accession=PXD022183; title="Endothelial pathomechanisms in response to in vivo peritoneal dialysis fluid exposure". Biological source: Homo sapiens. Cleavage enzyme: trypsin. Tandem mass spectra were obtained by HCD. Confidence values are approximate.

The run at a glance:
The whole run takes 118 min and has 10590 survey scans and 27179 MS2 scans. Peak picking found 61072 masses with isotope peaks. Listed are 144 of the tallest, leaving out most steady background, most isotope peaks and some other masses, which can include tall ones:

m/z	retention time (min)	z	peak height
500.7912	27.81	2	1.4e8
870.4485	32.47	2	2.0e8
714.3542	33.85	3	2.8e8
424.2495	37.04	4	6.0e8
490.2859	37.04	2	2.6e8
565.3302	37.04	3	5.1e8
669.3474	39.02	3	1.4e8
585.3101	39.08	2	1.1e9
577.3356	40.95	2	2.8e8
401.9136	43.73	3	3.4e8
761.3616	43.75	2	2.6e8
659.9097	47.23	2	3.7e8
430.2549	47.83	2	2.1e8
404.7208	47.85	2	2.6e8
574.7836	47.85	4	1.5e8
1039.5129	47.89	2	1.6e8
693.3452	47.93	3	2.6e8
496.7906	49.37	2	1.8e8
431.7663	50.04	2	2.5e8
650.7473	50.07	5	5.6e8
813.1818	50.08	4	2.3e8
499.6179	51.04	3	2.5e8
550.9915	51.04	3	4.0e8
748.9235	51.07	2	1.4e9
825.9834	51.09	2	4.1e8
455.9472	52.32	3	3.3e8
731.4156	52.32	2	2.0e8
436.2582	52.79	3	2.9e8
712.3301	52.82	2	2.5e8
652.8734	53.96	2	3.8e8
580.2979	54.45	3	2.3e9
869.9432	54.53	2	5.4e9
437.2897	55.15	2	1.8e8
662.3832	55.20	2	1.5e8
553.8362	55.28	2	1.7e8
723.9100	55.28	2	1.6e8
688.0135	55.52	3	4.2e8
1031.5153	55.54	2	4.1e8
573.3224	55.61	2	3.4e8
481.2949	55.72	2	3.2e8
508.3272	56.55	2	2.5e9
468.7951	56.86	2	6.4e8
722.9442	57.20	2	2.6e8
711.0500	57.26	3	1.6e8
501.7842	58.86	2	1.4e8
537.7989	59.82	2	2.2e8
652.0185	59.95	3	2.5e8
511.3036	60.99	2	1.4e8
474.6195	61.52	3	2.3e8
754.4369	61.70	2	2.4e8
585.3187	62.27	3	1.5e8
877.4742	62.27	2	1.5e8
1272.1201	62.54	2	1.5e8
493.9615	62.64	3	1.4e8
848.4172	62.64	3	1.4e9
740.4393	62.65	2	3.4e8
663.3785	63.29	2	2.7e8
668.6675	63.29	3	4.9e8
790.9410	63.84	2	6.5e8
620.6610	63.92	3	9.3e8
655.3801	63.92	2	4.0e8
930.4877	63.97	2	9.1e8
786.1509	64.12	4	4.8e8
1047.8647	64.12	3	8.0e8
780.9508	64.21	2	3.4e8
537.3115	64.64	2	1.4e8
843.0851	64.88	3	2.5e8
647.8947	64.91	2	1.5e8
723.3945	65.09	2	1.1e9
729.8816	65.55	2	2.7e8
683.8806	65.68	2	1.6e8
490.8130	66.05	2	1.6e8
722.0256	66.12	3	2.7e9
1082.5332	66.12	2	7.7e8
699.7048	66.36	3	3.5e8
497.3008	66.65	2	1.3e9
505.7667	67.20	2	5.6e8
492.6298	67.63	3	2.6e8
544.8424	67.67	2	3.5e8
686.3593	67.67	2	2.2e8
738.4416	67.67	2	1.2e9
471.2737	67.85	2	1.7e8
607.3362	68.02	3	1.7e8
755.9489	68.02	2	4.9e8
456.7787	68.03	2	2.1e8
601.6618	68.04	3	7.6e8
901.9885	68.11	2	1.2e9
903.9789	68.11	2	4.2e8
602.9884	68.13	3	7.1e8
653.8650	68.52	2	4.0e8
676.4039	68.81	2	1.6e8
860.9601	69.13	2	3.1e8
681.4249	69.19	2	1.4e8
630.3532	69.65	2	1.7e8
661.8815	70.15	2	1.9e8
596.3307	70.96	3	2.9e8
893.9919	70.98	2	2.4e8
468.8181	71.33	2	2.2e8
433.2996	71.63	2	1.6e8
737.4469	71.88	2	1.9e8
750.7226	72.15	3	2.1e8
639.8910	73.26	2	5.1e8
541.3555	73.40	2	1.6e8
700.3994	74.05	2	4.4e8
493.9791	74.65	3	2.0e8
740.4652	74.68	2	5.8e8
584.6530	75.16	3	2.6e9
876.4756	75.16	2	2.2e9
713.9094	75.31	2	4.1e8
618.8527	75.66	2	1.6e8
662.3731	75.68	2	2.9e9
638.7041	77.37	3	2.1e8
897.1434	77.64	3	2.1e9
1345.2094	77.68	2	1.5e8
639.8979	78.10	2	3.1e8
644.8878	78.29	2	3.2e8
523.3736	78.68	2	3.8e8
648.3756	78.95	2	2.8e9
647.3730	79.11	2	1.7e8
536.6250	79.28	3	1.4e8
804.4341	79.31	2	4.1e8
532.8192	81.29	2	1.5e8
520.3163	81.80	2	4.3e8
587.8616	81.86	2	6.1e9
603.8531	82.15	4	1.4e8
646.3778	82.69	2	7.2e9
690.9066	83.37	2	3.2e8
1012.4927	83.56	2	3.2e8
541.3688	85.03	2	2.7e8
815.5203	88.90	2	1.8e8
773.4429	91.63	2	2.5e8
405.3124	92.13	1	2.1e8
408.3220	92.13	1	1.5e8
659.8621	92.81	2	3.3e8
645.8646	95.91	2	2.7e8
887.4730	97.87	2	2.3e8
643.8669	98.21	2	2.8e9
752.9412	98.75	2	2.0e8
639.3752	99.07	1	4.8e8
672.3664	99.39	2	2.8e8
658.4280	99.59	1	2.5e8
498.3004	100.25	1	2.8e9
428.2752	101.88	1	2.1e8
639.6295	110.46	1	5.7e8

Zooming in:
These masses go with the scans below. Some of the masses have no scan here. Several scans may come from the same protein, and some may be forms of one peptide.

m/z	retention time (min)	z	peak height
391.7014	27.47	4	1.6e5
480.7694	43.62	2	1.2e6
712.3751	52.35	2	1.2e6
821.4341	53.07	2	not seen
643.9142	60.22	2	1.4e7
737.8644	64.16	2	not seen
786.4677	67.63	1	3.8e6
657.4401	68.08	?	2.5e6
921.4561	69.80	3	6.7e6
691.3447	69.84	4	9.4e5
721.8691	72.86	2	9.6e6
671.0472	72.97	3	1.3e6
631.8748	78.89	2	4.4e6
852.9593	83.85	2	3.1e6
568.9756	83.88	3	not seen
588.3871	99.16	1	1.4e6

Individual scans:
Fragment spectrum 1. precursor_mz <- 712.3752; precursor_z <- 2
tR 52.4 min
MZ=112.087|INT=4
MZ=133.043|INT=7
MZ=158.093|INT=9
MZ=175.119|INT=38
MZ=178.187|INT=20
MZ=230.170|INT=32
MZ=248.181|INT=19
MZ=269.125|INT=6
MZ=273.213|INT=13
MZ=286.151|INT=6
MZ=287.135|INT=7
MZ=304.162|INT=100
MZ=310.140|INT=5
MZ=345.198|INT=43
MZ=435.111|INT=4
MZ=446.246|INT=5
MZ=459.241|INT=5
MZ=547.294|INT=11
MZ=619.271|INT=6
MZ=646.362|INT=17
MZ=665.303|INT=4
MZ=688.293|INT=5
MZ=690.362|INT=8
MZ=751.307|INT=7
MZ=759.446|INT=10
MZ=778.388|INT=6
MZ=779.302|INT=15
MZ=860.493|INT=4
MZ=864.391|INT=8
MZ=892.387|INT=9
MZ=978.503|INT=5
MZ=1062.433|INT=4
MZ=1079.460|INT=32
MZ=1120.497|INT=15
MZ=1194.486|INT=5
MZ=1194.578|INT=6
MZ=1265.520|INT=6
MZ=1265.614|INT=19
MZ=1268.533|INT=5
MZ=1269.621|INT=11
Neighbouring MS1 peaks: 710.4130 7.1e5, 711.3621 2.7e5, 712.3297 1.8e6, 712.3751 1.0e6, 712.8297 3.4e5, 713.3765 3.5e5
Ions assigned: 175.119 -> y1, 230.170 -> tag ion, 646.362 -> b4, 547.294 -> b3, 759.446 -> b5, 158.093 -> y1-NH3, 133.043 -> immonium C(cam), 778.388 -> y7, 978.503 -> y9, 446.246 -> b2, 860.493 -> b6, 112.087 -> immonium R-NH3, 665.303 -> y6
Possible identities:
  (tmt)-SETVLTC(cam)ATGR, high
From: Integrin alpha-3 (ITGA3, P26006)
Probably mixed in: (tmt)-DNC(cam)C(cam)ILDER, charge 2, m/z 712.33; its peaks: 304.162 -> y2, 459.241 -> b2, 619.271 -> b3, 779.302 -> b4, 892.387 -> b5, 1079.460 -> y8, 1120.497 -> b7

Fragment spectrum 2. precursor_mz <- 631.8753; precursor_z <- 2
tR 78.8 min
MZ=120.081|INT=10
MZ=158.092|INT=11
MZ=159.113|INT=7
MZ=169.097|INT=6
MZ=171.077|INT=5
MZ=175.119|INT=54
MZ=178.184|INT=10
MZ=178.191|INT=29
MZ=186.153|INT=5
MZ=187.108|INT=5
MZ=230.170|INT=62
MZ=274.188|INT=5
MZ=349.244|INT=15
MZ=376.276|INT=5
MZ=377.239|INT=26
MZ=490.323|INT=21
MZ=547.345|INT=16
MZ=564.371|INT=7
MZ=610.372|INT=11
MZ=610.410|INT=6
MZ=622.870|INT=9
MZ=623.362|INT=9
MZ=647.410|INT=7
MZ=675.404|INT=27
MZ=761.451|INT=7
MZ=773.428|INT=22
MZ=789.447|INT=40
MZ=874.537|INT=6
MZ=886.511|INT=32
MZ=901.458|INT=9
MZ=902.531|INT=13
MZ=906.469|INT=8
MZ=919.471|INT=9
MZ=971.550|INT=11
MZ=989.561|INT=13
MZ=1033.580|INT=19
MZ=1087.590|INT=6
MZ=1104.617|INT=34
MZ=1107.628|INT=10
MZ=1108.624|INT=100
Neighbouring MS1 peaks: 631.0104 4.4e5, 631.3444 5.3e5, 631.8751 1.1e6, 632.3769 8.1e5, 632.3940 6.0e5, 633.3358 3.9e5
Ions assigned: 230.170 -> tag ion, 175.119 -> y1, 789.447 -> b5, 886.511 -> y8, 675.404 -> b4, 377.239 -> b1, 773.428 -> y7, 490.323 -> b2, 547.345 -> b3, 349.244 -> a1, 989.561 -> b7, 902.531 -> b6, 158.092 -> y1-NH3, 971.550 -> b7-H2O, 120.081 -> immonium F, 622.870 -> prec-H2O(2+), 623.362 -> prec-NH3(2+), 647.410 -> a4, 761.451 -> a5, 159.113 -> internal SV-CO, 874.537 -> a6, 169.097 -> internal SV-H2O, 187.108 -> internal SV, 274.188 -> y2
Possible identities:
  (tmt)-FLGQNLSVR, high
From: Peptidase inhibitor 15 (PI15, O43692)

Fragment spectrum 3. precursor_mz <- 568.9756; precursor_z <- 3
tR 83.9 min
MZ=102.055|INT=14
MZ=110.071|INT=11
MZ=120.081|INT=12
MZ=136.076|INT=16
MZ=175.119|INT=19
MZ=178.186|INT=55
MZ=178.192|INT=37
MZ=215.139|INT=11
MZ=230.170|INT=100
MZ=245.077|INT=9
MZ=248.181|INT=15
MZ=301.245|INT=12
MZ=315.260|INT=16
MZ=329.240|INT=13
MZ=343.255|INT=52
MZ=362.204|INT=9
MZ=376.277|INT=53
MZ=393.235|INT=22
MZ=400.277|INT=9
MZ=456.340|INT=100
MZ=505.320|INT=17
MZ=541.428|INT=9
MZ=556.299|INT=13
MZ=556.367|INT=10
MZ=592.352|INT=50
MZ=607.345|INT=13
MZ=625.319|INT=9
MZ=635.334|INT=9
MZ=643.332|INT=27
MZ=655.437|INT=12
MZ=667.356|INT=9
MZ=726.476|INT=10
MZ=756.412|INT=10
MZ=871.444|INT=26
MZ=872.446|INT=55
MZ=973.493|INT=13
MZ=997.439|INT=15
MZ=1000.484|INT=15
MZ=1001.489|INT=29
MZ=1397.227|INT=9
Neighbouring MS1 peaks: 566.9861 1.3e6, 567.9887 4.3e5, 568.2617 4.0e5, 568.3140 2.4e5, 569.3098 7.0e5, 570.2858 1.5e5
Ions assigned: 230.170 -> tag ion, 376.277 -> y1, 592.352 -> y3, 643.332 -> b3, 871.444 -> b5, 393.235 -> b1, 505.320 -> y2, 136.076 -> immonium Y, 1000.484 -> b6, 102.055 -> immonium E, 556.299 -> b2, 756.412 -> b4, 625.319 -> b3-H2O
Possible identities:
  (tmt)-YYSLDELSEK(tmt), high
From: Serine/threonine-protein phosphatase CPPED1 (CPPED1, Q9BRF8)

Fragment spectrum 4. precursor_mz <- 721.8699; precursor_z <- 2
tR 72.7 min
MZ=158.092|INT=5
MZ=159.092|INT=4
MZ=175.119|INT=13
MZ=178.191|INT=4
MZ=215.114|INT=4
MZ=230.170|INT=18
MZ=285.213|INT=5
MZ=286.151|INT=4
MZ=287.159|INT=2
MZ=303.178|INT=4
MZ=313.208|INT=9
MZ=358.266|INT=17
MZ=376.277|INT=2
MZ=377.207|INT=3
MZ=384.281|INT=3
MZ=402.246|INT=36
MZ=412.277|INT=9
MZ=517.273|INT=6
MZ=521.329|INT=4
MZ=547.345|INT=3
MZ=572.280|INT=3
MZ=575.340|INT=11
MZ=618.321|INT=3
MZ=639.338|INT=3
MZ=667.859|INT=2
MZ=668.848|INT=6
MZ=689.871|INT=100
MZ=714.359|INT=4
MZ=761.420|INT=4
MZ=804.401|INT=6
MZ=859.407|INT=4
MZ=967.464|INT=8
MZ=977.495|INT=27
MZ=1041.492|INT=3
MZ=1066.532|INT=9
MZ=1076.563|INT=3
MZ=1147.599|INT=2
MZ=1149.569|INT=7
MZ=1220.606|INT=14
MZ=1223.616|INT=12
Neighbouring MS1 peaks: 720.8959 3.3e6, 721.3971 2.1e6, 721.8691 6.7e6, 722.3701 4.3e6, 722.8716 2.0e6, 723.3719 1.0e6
Ions assigned: 689.871 -> prec-CH4SO(2+), 402.246 -> y4, 977.495 -> b6-CH4SO, 230.170 -> tag ion, 175.119 -> y1, 575.340 -> b3-CH4SO, 1066.532 -> y9, 412.277 -> b2-CH4SO, 967.464 -> y8, 804.401 -> y7, 517.273 -> y5, 158.092 -> y1-NH3, 215.114 -> y2-NH3, 286.151 -> y3-NH3, 761.420 -> b4-CH4SO, 159.092 -> immonium W, 303.178 -> y3, 618.321 -> y6, 377.207 -> b1, 1076.563 -> b7-CH4SO, 639.338 -> b3, 1041.492 -> b6, 1147.599 -> b8-CH4SO
Possible identities:
  (tmt)-M(ox)VYWTDVAGR, high
From: Nidogen-2 (NID2, Q14112)

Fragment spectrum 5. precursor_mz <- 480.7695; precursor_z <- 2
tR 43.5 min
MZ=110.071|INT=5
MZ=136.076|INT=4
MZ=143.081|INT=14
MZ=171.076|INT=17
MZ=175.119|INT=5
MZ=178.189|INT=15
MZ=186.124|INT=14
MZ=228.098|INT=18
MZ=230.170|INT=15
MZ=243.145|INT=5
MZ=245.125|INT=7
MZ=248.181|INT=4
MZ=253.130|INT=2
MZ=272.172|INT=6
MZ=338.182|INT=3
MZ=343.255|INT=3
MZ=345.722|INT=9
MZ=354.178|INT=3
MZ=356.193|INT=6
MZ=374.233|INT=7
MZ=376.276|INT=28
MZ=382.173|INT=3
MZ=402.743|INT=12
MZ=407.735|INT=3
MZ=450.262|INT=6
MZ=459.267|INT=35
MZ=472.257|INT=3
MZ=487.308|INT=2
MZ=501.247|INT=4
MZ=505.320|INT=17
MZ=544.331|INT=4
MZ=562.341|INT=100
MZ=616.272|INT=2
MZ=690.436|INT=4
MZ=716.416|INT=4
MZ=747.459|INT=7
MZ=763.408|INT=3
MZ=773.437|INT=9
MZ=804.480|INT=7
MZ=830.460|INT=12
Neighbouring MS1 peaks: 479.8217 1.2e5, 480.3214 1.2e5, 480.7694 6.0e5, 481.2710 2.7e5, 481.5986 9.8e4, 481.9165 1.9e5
Ions assigned: none made
Possible identities: unassigned

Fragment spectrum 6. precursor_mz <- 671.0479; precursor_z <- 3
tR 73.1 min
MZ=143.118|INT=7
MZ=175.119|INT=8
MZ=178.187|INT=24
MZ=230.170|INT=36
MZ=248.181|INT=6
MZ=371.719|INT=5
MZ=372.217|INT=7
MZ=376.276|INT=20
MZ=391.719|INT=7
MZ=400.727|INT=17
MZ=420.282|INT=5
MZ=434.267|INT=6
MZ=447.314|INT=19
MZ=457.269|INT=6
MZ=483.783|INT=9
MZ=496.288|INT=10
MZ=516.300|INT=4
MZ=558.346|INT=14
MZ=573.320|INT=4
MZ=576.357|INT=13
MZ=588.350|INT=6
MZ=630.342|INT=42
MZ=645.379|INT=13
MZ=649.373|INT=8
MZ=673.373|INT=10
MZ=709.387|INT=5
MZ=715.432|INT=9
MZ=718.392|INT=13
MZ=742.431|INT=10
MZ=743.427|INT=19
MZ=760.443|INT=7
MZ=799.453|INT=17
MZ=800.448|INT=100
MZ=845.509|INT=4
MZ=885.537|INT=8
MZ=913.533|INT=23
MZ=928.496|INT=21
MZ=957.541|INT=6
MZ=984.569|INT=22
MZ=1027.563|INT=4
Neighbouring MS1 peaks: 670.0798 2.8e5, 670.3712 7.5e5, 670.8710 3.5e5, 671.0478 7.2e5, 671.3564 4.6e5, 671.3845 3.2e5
Ions assigned: 800.448 -> b8, 630.342 -> b6, 230.170 -> tag ion, 913.533 -> b9, 984.569 -> b10, 928.496 -> y7, 376.276 -> y1, 447.314 -> y2, 743.427 -> b7, 799.453 -> y6, 558.346 -> y3-H2O, 645.379 -> y4, 576.357 -> y3, 742.431 -> y5, 715.432 -> a7, 885.537 -> a9, 391.719 -> y6-NH3(2+), 371.719 -> y5(2+), 1027.563 -> y8, 573.320 -> b5, 516.300 -> b4
Possible identities:
  (tmt)-GAGTGGLGLAVEGPS(-h2o)EAK(tmt), fairly high
From: Filamin-A (FLNA, P21333)

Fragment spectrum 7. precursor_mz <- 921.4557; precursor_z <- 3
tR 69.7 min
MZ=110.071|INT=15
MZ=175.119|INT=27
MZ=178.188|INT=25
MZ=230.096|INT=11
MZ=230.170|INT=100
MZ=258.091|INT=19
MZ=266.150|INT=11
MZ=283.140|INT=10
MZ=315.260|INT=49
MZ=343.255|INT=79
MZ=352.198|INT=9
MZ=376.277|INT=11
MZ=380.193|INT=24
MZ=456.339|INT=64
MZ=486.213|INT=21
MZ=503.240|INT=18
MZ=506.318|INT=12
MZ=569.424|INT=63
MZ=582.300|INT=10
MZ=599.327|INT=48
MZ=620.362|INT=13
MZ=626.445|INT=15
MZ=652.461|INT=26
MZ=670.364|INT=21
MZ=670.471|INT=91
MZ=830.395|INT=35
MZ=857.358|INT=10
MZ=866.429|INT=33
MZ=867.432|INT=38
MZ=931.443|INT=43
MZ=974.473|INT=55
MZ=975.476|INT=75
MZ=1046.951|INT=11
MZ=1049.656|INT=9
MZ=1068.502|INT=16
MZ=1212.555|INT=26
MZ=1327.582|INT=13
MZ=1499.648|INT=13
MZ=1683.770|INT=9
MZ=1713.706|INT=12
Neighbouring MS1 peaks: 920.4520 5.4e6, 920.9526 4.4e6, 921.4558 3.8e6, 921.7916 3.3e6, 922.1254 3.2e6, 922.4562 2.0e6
Ions assigned: 230.170 -> tag ion, 670.471 -> b4, 343.255 -> b1, 456.339 -> b2, 569.424 -> b3, 315.260 -> a1, 599.327 -> y6, 931.443 -> y9, 830.395 -> y8, 175.119 -> y1, 652.461 -> b4-H2O, 1212.555 -> y12, 380.193 -> internal PPAN, 670.364 -> y7, 258.091 -> internal PC(cam), 1068.502 -> y10, 110.071 -> immonium H, 1327.582 -> y13, 1713.706 -> y16, 266.150 -> internal PPA, 230.096 -> internal PC(cam)-CO, 1046.951 -> y20(2+), 283.140 -> internal PAN, 582.300 -> y6-NH3, 857.358 -> y16(2+), 1049.656 -> b8
Possible identities:
  (tmt)-ILITPPANPC(cam)EDGSHTC(cam)APAGQAR, high
From: Nidogen-2 (NID2, Q14112)

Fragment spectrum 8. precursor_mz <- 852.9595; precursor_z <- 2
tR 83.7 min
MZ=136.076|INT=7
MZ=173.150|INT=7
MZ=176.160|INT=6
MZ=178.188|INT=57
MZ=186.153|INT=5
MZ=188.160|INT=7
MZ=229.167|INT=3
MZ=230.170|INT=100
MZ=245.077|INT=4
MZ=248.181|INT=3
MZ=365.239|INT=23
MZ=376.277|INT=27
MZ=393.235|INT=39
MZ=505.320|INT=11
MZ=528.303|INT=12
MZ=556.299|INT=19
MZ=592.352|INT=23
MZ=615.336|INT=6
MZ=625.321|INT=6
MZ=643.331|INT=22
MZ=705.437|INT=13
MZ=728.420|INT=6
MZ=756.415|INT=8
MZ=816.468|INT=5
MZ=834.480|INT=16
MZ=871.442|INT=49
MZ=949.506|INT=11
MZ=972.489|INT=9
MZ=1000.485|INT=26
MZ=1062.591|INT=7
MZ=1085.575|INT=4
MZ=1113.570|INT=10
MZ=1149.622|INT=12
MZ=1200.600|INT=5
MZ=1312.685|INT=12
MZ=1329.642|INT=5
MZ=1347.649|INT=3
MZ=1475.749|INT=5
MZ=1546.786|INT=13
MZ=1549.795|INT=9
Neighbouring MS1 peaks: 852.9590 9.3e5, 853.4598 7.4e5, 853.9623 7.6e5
The same neutral mass as scan 3, in a different charge state and at about the same time. Shared peaks include scan 3's b2, b3, b4, b5, b6, y1, y2 and y3.
Ions assigned: 230.170 -> tag ion, 871.442 -> b5, 393.235 -> b1, 376.277 -> y1, 1000.485 -> b6, 365.239 -> a1, 592.352 -> y3, 643.331 -> b3, 556.299 -> b2, 834.480 -> y5, 705.437 -> y4, 1149.622 -> y8, 528.303 -> a2, 1312.685 -> y9, 949.506 -> y6, 505.320 -> y2, 1113.570 -> b7, 972.489 -> a6, 756.415 -> b4, 136.076 -> immonium Y, 1062.591 -> y7, 615.336 -> a3, 625.321 -> b3-H2O, 728.420 -> a4, 1200.600 -> b8, 816.468 -> y5-H2O, 1329.642 -> b9, 245.077 -> internal DE, 1085.575 -> a7
Possible identities:
  (tmt)-YYSLDELSEK(tmt), high
From: Serine/threonine-protein phosphatase CPPED1 (CPPED1, Q9BRF8)

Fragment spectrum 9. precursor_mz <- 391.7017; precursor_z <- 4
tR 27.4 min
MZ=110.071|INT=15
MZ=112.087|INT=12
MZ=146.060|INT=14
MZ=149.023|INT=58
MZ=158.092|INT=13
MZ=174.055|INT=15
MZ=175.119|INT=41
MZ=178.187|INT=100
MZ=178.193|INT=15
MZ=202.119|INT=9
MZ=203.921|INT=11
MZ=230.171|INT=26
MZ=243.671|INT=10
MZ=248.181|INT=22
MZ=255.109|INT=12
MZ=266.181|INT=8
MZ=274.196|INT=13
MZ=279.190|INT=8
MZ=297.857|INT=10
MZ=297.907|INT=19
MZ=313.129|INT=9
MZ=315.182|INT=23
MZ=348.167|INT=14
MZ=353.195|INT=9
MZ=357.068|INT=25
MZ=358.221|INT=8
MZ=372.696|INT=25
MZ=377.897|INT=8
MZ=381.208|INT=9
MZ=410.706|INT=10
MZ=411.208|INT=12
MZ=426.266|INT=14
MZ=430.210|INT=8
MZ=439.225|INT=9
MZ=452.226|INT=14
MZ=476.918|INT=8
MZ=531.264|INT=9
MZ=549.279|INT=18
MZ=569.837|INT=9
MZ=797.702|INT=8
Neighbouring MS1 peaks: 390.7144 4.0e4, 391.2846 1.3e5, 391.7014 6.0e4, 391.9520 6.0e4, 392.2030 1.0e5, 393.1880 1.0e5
Ions assigned: 175.119 -> y1, 230.171 -> tag ion, 372.696 -> b5(2+), 315.182 -> b4(2+), 549.279 -> y4, 452.226 -> y3, 426.266 -> b2-NH3, 348.167 -> y2-NH3, 158.092 -> y1-NH3, 112.087 -> immonium R-NH3, 410.706 -> y6(2+), 531.264 -> y4-H2O, 353.195 -> y5(2+), 430.210 -> b6(2+)
Possible identities:
  (tmt)-RGADDDRPSW(kyn)R, fairly high
From: Eukaryotic translation initiation factor 3 subunit A (EIF3A, Q14152)

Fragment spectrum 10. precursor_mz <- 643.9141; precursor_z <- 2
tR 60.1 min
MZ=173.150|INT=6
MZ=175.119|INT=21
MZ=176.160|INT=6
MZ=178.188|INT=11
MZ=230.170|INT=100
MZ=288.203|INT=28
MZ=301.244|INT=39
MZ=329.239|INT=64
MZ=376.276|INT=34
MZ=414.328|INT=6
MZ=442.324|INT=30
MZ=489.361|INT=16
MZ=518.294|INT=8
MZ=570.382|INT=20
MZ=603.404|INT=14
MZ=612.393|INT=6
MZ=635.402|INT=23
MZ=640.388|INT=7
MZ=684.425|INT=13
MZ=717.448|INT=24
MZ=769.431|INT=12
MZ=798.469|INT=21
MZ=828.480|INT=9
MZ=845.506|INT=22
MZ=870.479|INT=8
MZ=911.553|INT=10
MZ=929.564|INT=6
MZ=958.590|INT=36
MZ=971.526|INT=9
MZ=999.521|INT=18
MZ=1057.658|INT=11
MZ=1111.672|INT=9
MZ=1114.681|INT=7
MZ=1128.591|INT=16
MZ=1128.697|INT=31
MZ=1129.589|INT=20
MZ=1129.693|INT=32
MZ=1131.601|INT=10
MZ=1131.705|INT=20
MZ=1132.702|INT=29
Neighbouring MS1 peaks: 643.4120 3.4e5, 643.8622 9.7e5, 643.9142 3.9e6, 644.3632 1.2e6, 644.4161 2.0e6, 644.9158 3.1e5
Ions assigned: 230.170 -> tag ion, 329.239 -> b1, 301.244 -> a1, 958.590 -> y6, 376.276 -> y1, 442.324 -> b2, 717.448 -> y4, 635.402 -> prec-NH3(2+), 845.506 -> y5, 798.469 -> b5, 570.382 -> b3, 489.361 -> y2, 603.404 -> y3, 684.425 -> b4, 911.553 -> b6, 828.480 -> y5-NH3, 414.328 -> a2
Possible identities:
  (tmt)-VIQNNLK(tmt), high
From: Nidogen-2 (NID2, Q14112)

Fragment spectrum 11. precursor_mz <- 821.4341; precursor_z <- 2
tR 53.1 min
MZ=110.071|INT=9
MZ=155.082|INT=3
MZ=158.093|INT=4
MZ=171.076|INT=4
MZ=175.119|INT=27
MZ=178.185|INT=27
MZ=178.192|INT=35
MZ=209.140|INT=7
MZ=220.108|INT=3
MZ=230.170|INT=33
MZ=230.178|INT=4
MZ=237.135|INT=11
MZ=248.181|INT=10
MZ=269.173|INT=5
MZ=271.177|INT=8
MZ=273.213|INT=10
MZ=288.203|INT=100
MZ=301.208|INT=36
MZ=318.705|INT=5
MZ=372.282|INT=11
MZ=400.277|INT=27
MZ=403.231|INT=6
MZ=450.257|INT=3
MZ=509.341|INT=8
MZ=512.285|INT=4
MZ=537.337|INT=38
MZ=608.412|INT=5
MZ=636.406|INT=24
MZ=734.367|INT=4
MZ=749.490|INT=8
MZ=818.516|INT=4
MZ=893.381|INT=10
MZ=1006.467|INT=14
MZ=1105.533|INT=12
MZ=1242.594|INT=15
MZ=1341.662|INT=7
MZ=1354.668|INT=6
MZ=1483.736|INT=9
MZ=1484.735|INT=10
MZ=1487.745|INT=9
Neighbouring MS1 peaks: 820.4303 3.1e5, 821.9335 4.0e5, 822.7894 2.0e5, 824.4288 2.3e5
Ions assigned: 288.203 -> y2, 537.337 -> b3, 301.208 -> b1, 230.170 -> tag ion, 400.277 -> b2, 175.119 -> y1, 636.406 -> b4, 1242.594 -> y10, 1006.467 -> y8, 1105.533 -> y9, 372.282 -> a2, 237.135 -> internal VH, 273.213 -> a1, 893.381 -> y7, 110.071 -> immonium H, 509.341 -> a3, 749.490 -> b5, 271.177 -> y2-NH3, 1341.662 -> y11, 209.140 -> internal VH-CO, 1354.668 -> b10, 403.231 -> y3, 608.412 -> a4, 158.093 -> y1-NH3, 512.285 -> b7(2+)
Possible identities:
  (tmt)-AVHVLC(cam)NSEDIR, high
From: Filamin-A (FLNA, P21333)

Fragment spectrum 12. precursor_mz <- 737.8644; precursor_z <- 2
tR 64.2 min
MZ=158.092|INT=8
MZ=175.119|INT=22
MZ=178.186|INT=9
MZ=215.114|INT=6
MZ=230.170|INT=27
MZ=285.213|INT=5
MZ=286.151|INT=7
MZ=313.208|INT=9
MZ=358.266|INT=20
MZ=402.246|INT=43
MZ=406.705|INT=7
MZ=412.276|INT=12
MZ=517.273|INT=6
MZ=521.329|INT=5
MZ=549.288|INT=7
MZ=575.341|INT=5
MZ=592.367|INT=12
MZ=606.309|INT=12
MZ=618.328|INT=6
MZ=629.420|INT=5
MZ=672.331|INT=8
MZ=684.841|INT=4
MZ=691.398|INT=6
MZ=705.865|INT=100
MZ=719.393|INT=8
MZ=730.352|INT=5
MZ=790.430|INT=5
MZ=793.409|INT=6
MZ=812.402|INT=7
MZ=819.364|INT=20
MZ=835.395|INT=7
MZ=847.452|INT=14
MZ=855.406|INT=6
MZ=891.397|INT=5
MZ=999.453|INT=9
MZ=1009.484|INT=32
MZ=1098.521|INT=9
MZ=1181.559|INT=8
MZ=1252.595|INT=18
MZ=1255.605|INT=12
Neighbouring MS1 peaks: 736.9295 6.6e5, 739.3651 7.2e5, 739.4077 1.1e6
Against scan 4, this peptide measures about 31.99 Da heavier. The peaks in common include that scan's y1, y4 and y5. Moved by the same mass: that scan's y8 to 999.453, y9 to 1098.521.
Ions assigned: 705.865 -> prec-CH4SO(2+), 402.246 -> y4, 1009.484 -> b6-CH4SO, 230.170 -> tag ion, 175.119 -> y1, 819.364 -> y7-NH3, 412.276 -> b2-CH4SO, 999.453 -> y8, 1098.521 -> y9, 158.092 -> y1-NH3, 286.151 -> y3-NH3, 793.409 -> b4-CH4SO, 215.114 -> y2-NH3, 517.273 -> y5, 575.341 -> b3-CH4SO
Possible identities:
  (tmt)-M(ox)VYW(diox)TDVAGR, fairly high
From: Nidogen-2 (NID2, Q14112)

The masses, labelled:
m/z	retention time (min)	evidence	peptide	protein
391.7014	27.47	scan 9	(tmt)-RGADDDRPSW(kyn)R	EIF3A
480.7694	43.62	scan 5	unlabelled	-
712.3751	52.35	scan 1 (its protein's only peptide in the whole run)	(tmt)-SETVLTC(cam)ATGR	ITGA3 (rests on one peptide)
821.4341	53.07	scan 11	(tmt)-AVHVLC(cam)NSEDIR	FLNA
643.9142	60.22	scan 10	(tmt)-VIQNNLK(tmt)	NID2
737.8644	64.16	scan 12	(tmt)-M(ox)VYW(diox)TDVAGR	NID2
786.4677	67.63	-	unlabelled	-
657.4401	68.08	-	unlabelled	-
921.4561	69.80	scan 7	(tmt)-ILITPPANPC(cam)EDGSHTC(cam)APAGQAR	NID2
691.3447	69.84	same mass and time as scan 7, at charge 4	(tmt)-ILITPPANPC(cam)EDGSHTC(cam)APAGQAR	NID2
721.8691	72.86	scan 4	(tmt)-M(ox)VYWTDVAGR	NID2
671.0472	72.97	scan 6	(tmt)-GAGTGGLGLAVEGPS(-h2o)EAK(tmt)	FLNA
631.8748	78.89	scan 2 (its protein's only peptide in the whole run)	(tmt)-FLGQNLSVR	PI15 (rests on one peptide)
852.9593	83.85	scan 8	(tmt)-YYSLDELSEK(tmt)	CPPED1
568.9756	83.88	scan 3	(tmt)-YYSLDELSEK(tmt)	CPPED1
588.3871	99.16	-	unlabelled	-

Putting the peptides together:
- Scans 4, 7, 10 and 12: 3 peptides of Nidogen-2 (NID2, Q14112). These scans cover residues 843-866, 1155-1164 and 1310-1316 of its 1375 residues.
- Scans 6 and 11: 2 peptides of Filamin-A (FLNA, P21333). These scans cover residues 644-655 and 1382-1399 of its 2647 residues.